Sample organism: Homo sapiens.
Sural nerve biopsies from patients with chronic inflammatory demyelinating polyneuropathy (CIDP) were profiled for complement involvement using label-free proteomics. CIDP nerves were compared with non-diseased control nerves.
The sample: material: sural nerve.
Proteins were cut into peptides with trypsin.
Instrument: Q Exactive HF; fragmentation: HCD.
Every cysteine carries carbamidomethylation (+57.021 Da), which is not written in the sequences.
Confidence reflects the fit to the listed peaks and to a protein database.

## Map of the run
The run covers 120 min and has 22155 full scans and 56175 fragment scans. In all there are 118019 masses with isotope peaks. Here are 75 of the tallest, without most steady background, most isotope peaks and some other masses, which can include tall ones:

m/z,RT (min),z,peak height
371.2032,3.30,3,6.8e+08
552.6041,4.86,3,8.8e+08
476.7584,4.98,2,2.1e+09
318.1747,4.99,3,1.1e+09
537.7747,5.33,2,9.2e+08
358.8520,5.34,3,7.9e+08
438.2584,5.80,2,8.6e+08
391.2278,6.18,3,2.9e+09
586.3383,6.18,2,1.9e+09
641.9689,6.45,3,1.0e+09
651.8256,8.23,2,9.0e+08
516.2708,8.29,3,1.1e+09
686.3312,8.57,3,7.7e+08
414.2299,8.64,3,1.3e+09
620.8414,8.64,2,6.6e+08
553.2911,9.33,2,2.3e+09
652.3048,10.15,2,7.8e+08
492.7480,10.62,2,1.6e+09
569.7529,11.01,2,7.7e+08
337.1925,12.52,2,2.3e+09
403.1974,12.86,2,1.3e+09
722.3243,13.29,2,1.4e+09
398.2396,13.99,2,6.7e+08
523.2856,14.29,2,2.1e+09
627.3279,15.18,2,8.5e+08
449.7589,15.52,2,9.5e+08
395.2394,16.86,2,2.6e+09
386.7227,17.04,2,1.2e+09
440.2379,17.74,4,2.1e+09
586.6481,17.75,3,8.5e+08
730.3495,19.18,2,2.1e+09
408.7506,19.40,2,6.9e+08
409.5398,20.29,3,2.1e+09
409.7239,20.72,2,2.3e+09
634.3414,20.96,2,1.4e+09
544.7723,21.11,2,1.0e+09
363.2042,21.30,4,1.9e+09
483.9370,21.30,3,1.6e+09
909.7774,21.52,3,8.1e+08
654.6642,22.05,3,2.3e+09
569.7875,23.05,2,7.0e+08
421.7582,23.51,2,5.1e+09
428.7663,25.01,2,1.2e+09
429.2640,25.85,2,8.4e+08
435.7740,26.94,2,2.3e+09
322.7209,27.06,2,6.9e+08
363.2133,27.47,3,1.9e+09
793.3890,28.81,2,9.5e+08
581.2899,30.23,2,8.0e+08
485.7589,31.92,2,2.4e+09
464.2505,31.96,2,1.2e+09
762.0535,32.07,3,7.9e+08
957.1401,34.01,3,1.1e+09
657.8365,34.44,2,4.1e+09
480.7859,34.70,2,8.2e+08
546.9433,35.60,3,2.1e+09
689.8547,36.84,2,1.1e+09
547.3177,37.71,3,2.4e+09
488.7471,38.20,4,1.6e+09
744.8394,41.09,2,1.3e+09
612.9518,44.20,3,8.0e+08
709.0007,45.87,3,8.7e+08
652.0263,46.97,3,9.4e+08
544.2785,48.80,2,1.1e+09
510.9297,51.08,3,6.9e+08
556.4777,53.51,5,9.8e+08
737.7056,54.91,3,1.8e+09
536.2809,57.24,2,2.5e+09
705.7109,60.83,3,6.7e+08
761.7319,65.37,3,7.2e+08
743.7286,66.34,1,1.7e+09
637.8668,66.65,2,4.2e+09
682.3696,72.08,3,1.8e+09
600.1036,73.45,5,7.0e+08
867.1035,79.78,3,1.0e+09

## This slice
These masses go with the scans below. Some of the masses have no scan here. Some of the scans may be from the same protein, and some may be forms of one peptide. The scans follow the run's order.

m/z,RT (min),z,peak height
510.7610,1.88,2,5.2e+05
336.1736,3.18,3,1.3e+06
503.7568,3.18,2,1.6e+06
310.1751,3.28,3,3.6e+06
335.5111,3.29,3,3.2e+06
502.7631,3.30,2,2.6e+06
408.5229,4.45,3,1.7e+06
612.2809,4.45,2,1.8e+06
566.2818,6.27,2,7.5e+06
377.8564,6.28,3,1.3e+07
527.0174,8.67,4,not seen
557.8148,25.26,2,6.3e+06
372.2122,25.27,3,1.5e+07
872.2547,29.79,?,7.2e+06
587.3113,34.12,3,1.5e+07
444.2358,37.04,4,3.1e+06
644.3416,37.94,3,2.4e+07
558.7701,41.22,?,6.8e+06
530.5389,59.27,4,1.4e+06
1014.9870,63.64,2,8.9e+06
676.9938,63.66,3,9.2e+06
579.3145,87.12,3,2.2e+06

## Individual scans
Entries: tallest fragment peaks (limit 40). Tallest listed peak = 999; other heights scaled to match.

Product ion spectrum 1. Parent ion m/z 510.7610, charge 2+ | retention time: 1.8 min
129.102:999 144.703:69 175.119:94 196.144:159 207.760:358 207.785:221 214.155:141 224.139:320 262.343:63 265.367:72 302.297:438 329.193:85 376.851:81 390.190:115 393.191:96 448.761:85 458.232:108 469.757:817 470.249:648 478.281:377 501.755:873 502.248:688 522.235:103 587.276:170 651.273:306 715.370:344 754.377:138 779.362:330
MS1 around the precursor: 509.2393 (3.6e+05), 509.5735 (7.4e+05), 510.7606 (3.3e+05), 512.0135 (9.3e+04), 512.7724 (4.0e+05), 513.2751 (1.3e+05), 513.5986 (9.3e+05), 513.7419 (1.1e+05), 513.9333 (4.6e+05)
Sequences that fit:
1. QLKEEM[Oxidation]AR: 99%
Fragment ions:
- y1, 175.119
- a2, 214.155
- b2-H2O, 224.139
- y3-CH4SO, 329.193
- y6^2, 390.190
- y3, 393.191
- y4-CH4SO, 458.232
- parent-H2O^2, 501.755
- parent-NH3^2, 502.248
- y4, 522.235
- y5-CH4SO, 587.276
- y5, 651.273
- y6-CH4SO, 715.370
- y6, 779.362

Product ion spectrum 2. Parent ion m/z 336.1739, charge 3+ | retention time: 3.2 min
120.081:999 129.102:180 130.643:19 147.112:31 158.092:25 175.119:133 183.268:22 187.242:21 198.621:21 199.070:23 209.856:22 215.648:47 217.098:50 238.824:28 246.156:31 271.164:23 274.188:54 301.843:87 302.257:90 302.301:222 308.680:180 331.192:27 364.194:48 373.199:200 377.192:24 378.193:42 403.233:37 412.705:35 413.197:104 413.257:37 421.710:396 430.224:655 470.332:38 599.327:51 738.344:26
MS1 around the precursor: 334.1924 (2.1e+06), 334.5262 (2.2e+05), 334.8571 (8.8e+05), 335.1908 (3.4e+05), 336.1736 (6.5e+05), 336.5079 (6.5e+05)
Sequences that fit:
1. FNEGERVR: 99%
Fragment ions:
- imm. F, 120.081
- y1-NH3, 158.092
- y1, 175.119
- y3^2, 215.648
- y4-H2O^2, 271.164
- y2, 274.188
- y5^2, 308.680
- y6-H2O^2, 364.194
- y6^2, 373.199
- y3-NH3, 413.257
- y7-NH3^2, 421.710
- y7^2, 430.224
- y5-NH3, 599.327

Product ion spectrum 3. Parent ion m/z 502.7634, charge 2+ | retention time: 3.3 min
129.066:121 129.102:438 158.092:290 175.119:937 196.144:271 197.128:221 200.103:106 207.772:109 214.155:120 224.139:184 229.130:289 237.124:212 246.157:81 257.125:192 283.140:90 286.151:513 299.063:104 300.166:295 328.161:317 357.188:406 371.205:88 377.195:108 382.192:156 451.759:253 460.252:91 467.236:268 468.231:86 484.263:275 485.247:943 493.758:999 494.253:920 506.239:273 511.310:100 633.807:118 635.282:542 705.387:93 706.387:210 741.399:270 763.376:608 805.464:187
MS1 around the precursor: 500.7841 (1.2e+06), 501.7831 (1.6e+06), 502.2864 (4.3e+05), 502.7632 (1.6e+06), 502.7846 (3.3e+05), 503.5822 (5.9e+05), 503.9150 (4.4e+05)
Compared with scan 1, the neutral mass is about 16.00 Da lighter. Shared peaks include scan 1's y1. Shifted by that mass, divided by the ion's charge: scan 1's y3 to 377.195, y4 to 506.239, y5 to 635.282, y6 to 763.376, y6^2 to 382.192.
Sequences that fit:
1. QLKEEMAR: 99%
Fragment ions:
- y1-NH3, 158.092
- y1, 175.119
- a2, 214.155
- b2-H2O, 224.139
- y2-NH3, 229.130
- y2, 246.157
- y3, 377.195
- y6^2, 382.192
- parent-H2O^2, 493.758
- parent-NH3^2, 494.253
- y4, 506.239
- y5, 635.282
- y6, 763.376

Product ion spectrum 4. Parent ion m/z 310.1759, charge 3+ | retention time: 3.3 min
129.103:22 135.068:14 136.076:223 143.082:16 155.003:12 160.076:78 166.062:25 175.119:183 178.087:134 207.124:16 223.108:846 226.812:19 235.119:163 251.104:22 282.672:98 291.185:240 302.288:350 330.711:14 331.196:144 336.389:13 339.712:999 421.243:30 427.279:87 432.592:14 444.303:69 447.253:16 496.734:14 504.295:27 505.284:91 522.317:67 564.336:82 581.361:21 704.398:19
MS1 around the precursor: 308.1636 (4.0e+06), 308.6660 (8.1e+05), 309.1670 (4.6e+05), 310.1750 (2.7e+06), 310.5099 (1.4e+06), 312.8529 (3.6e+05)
Sequences that fit:
1. SYPHLRR: 99%
Fragment ions:
- imm. Y, 136.076
- y1, 175.119
- int(PH-CO), 207.124
- a2, 223.108
- y5^3, 226.812
- int(PH), 235.119
- b2, 251.104
- y4-NH3^2, 282.672
- y4^2, 291.185
- y5-NH3^2, 331.196
- y5^2, 339.712
- y6^2, 421.243
- y3-NH3, 427.279
- y3, 444.303
- y4-NH3, 564.336
- y4, 581.361

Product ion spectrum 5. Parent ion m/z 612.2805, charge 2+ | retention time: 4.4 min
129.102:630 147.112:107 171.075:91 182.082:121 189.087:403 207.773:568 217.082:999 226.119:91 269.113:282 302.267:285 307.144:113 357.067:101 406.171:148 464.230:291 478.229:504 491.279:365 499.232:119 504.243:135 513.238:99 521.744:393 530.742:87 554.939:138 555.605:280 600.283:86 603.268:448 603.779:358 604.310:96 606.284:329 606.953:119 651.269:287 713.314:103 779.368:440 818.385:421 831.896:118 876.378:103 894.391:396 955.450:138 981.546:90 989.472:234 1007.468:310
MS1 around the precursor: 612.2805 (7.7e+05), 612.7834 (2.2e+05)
Sequences that fit:
1. SELDKSSAHSY: 99%
Fragment ions:
- y1, 182.082
- a2, 189.087
- b2, 217.082
- y2, 269.113
- y3, 406.171
- b9^2, 478.229
- y9^2, 504.243
- b10-NH3^2, 513.238
- b10^2, 521.744
- parent-H2O^2, 603.268
- parent-NH3^2, 603.779
- y6, 651.269
- y7, 779.368
- b8, 818.385
- y8-H2O, 876.378
- y8, 894.391
- b9, 955.450
- y9-H2O, 989.472
- y9, 1007.468

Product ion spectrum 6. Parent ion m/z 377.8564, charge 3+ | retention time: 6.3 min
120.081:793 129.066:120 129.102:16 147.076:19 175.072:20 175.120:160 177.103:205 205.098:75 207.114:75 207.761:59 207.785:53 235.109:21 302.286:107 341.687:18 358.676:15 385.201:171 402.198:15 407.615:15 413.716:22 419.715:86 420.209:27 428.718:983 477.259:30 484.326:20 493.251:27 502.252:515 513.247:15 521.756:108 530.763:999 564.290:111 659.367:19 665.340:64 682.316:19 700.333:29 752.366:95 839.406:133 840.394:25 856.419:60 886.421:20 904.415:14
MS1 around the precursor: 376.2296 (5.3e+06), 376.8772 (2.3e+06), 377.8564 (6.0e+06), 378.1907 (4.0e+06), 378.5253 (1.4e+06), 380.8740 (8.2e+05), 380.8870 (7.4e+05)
Sequences that fit:
1. AGFSSTSYRR: 99%
Fragment ions:
- imm. F, 120.081
- b2, 129.066
- int(SS-CO), 147.076
- int(SS), 175.072
- y1, 175.120
- int(GF-CO), 177.103
- int(GF), 205.098
- int(FS-CO), 207.114
- int(FS), 235.109
- y5^2, 341.687
- y6^2, 385.201
- y7-H2O^2, 419.715
- y7-NH3^2, 420.209
- y7^2, 428.718
- y3-NH3, 477.259
- y8-H2O^2, 493.251
- y8^2, 502.252
- y9-H2O^2, 521.756
- y9^2, 530.763
- y4-NH3, 564.290
- y5-NH3, 665.340
- y6-NH3, 752.366
- y7-NH3, 839.406
- y7, 856.419

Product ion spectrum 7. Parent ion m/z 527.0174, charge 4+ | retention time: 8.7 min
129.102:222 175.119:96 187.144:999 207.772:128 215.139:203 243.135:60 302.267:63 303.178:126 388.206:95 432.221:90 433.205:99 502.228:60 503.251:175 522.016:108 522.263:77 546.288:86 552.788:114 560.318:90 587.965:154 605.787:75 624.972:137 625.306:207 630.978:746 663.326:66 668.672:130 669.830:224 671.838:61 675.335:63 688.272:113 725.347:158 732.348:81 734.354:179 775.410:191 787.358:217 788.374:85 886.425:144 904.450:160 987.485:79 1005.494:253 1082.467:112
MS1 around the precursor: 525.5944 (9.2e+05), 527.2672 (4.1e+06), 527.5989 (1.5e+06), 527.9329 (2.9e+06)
Sequences that fit:
1. TIETRN[Deamidated]GEVVTESQKEQR: 85%
Fragment ions:
- y1, 175.119
- a2, 187.144
- b2, 215.139
- int(IE), 243.135
- y2, 303.178
- y6^2, 388.206
- y3, 432.221
- int(ETRN[Deamidated]), 502.228
- y8^2, 503.251
- y9^2, 552.788
- y4, 560.318
- y15^3, 587.965
- y16^3, 630.978
- y17^3, 668.672
- y6, 775.410
- y7, 904.450
- y8-H2O, 987.485
- y8, 1005.494

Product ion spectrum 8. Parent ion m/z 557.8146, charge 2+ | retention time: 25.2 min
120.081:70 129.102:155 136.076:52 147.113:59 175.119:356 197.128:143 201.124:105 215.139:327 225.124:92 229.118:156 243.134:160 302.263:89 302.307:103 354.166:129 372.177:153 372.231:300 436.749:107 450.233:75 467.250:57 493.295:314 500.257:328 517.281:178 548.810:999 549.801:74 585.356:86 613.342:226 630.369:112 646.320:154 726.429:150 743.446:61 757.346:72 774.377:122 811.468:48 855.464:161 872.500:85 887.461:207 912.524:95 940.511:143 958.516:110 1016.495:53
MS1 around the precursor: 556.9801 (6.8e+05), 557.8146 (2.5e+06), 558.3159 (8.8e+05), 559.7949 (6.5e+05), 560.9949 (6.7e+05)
Sequences that fit:
1. ELELLGRER: 99%
Fragment ions:
- y1, 175.119
- a2, 215.139
- b2-H2O, 225.124
- b2, 243.134
- b3-H2O, 354.166
- b3, 372.177
- y6^2, 372.231
- y7^2, 436.749
- b4-H2O, 467.250
- y8^2, 493.295
- y4-NH3, 500.257
- y4, 517.281
- parent-H2O^2, 548.810
- y5-NH3, 613.342
- y5, 630.369
- y6-NH3, 726.429
- y6, 743.446
- b7, 811.468
- y7-NH3, 855.464
- y7, 872.500
- b8, 940.511
Likely also present: VELQELNDR, 2+, precursor 558.29. Ions: b2 229.118, y5 646.320, y6 774.377, y7 887.461, y8 1016.495

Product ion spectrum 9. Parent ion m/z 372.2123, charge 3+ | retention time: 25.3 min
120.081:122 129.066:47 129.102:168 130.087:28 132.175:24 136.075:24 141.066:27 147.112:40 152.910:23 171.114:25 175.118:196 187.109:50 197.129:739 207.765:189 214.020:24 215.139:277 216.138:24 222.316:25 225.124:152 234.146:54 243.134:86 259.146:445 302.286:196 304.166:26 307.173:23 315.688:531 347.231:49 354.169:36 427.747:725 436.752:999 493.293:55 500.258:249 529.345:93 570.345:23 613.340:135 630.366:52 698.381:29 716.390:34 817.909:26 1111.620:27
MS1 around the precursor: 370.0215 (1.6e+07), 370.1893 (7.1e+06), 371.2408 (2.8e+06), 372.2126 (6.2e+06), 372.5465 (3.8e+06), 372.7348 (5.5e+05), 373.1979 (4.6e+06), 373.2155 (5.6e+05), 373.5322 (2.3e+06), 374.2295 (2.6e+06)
The same neutral mass as scan 8, in a different charge state and at about the same time. Shared peaks include that scan's b2, y1, y5, y7^2 and y8^2.
Sequences that fit:
1. ELELLGRER: 99%
Fragment ions:
- int(LG), 171.114
- y1, 175.118
- a2, 215.139
- b2-H2O, 225.124
- b2, 243.134
- y4^2, 259.146
- y2, 304.166
- y5-NH3^2, 307.173
- y5^2, 315.688
- b3-H2O, 354.169
- y7-H2O^2, 427.747
- y7^2, 436.752
- y8^2, 493.293
- y4-NH3, 500.258
- y5-NH3, 613.340
- y5, 630.366

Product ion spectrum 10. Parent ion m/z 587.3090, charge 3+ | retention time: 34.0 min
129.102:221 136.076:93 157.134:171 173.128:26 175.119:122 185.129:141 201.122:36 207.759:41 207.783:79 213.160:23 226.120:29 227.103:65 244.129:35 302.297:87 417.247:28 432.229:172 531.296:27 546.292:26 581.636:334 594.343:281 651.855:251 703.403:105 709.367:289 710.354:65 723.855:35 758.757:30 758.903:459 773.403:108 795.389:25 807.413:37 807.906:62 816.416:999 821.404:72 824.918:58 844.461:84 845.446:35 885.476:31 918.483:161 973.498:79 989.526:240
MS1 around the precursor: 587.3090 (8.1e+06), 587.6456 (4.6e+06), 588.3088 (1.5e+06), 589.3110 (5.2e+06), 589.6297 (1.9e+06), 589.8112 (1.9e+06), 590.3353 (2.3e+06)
Sequences that fit:
1. KDVDDATLSRLELER: 99%
Fragment ions:
- int(LS-CO), 173.128
- y1, 175.119
- int(LS), 201.122
- b2-H2O, 226.120
- b2-NH3, 227.103
- b2, 244.129
- y3, 417.247
- y4, 546.292
- parent-NH3^3, 581.636
- y10^2, 594.343
- y11^2, 651.855
- y12^2, 709.367
- y13^2, 758.903
- y14-H2O^2, 807.413
- y14-NH3^2, 807.906
- y14^2, 816.416
- y7-NH3, 885.476

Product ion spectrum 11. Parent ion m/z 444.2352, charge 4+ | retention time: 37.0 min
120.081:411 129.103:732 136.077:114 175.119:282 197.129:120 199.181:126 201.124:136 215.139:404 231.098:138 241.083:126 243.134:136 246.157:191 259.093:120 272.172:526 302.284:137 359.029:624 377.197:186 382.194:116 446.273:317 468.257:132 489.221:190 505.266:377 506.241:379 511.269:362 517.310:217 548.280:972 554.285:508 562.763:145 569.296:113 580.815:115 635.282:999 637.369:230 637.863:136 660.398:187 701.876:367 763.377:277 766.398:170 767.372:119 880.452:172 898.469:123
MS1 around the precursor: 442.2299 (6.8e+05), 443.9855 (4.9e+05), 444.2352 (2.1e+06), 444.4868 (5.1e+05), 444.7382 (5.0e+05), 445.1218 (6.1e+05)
Against scan 3, this peptide measures about 769.40 Da heavier. Shared peaks include scan 3's y1, y2, y3, y4, y5, y6 and y6^2.
Sequences that fit:
1. LEEELRQLKEEMAR: 99%
Fragment ions:
- y1, 175.119
- a2, 215.139
- int(EE-CO), 231.098
- int(EE-H2O), 241.083
- b2, 243.134
- y2, 246.157
- int(EE), 259.093
- y3, 377.197
- y6^2, 382.194
- y11^3, 468.257
- y4, 506.241
- y12^3, 511.269
- y13^3, 554.285
- y9^2, 580.815
- y5, 635.282
- y11^2, 701.876
- y6, 763.377
- y12^2, 766.398
- b7-H2O, 880.452
- b7, 898.469

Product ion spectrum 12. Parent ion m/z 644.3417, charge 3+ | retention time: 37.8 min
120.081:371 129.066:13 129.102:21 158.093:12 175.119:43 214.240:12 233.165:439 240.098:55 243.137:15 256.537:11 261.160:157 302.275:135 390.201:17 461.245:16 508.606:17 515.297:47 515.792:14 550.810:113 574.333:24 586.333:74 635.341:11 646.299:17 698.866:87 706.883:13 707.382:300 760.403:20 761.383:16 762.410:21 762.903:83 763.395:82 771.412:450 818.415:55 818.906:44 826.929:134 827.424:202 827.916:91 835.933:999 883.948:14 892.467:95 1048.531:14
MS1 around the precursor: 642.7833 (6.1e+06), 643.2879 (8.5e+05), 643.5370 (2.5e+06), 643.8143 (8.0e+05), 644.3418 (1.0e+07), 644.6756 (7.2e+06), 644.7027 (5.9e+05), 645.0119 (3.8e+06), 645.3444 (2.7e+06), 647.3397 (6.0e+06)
Sequences that fit:
1. FLEQQNAALRGELSQAR: 99%
Fragment ions:
- imm. F, 120.081
- y1-NH3, 158.093
- y1, 175.119
- a2, 233.165
- b2, 261.160
- b3, 390.201
- y4, 461.245
- y9^2, 515.297
- y10^2, 550.810
- y5, 574.333
- y11^2, 586.333
- y13-NH3^2, 698.866
- y13^2, 707.382
- y7, 760.403
- y14-H2O^2, 762.410
- y14-NH3^2, 762.903
- y14^2, 771.412
- y15-H2O^2, 826.929
- y15-NH3^2, 827.424
- y15^2, 835.933
- y16-NH3^2, 883.948
- y16^2, 892.467

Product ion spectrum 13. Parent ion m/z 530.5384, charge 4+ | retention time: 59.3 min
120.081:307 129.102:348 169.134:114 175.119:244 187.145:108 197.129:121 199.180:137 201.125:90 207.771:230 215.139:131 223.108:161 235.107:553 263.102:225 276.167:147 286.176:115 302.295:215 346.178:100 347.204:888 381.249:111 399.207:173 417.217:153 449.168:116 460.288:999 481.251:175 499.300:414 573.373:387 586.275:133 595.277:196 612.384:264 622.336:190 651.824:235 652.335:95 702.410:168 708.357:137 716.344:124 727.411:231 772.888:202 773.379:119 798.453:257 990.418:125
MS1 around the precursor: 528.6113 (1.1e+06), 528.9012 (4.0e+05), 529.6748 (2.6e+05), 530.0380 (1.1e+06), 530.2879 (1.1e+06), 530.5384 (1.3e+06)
Sequences that fit:
1. KAMEGAGTDEKALIEILATR via the M+2 peak: 90%
Fragment ions:
- y1, 175.119
- y2, 276.167
- int(LAT), 286.176
- y3, 347.204
- y4, 460.288
- y5, 573.373
- b12-H2O^2, 586.275
- b12^2, 595.277
- b13^2, 651.824
- y6, 702.410
- b14^2, 708.357
- b15^2, 772.888
- b10, 990.418

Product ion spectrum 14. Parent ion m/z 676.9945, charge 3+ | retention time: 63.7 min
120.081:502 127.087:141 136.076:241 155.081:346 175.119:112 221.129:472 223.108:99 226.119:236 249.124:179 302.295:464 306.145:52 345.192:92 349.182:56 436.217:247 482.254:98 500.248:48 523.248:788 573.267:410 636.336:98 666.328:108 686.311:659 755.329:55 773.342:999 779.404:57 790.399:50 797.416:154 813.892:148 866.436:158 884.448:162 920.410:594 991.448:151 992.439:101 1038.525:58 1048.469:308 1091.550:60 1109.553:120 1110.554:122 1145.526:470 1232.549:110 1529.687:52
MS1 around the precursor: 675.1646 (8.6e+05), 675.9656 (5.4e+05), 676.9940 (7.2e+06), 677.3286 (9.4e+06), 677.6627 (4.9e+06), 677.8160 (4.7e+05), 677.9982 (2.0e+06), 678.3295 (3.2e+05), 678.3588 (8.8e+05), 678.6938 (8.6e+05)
Sequences that fit:
1. TFGPPPSLSPGAFSYSSSSR: 99%
Fragment ions:
- imm. F, 120.081
- int(GP-CO), 127.087
- imm. Y, 136.076
- int(GP), 155.081
- y1, 175.119
- a2, 221.129
- int(PGA), 226.119
- b2, 249.124
- b3, 306.145
- y3, 349.182
- y4, 436.217
- b5, 500.248
- y5, 523.248
- y11^2, 573.267
- b7-H2O, 666.328
- y6, 686.311
- y7-H2O, 755.329
- y7, 773.342
- b8-H2O, 779.404
- b8, 797.416
- y16^2, 813.892
- b9-H2O, 866.436
- b9, 884.448
- y8, 920.410
- y9, 991.448
- b11, 1038.525
- y10, 1048.469
- b12-H2O, 1091.550
- b12, 1109.553
- b12+i, 1110.554
- y11, 1145.526
- y12, 1232.549

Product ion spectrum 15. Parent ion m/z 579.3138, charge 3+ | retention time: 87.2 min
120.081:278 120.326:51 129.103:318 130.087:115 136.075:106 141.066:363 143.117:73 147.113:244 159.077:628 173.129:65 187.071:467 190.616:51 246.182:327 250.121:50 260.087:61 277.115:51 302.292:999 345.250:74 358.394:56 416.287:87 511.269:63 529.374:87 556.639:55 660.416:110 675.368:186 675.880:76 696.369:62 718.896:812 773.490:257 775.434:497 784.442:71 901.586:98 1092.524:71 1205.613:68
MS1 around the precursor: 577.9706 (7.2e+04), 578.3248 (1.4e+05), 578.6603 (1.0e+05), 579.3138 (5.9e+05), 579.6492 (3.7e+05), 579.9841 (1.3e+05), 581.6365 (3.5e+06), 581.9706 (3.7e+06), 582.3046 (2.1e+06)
Sequences that fit:
1. GELSGDFEKLMLAVVK: 99%
Fragment ions:
- imm. F, 120.081
- y1-H2O, 129.103
- y1-NH3, 130.087
- y1, 147.113
- a2, 159.077
- y3^2, 173.129
- b2, 187.071
- y2, 246.182
- int(SGD), 260.087
- y3, 345.250
- y4, 416.287
- y5, 529.374
- y6, 660.416
- y12^2, 675.368
- y13^2, 718.896
- y7, 773.490
- y14^2, 775.434
- y8, 901.586

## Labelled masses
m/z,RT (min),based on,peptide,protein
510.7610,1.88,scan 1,QLKEEM[Oxidation]AR,PRPH
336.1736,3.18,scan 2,FNEGERVR,MYH9
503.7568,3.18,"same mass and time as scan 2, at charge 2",FNEGERVR,MYH9
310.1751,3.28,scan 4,SYPHLRR,ANXA6
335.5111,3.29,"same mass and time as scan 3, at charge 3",QLKEEMAR,PRPH
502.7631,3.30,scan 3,QLKEEMAR,PRPH
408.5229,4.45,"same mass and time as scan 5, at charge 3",SELDKSSAHSY,PRPH
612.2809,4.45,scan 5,SELDKSSAHSY,PRPH
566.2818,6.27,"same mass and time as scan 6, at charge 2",AGFSSTSYRR,PRPH
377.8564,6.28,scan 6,AGFSSTSYRR,PRPH
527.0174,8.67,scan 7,TIETRN[Deamidated]GEVVTESQKEQR,PRPH
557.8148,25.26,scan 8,ELELLGRER,PRPH
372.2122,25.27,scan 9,ELELLGRER,PRPH
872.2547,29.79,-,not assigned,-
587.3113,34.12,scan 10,KDVDDATLSRLELER,PRPH
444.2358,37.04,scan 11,LEEELRQLKEEMAR,PRPH
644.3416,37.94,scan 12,FLEQQNAALRGELSQAR,PRPH
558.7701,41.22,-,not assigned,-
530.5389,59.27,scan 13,KAMEGAGTDEKALIEILATR via the M+2 peak,ANXA6
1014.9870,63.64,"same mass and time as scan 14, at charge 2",TFGPPPSLSPGAFSYSSSSR,PRPH
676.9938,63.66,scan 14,TFGPPPSLSPGAFSYSSSSR,PRPH
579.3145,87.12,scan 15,GELSGDFEKLMLAVVK,ANXA6

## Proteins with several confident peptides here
- Scans 1, 3, 5, 6, 7, 8, 9, 10, 11, 12 and 14: 9 peptides of Peripherin (PRPH, P41219). These scans cover residues 10-39, 117-133, 154-162, 202-216, 361-374 and 442-470 of its 470 residues.
- Scans 4, 13 and 15: 3 peptides of Annexin A6 (ANXA6, P08133). These scans cover residues 232-247, 446-465 and 555-561 of its 673 residues.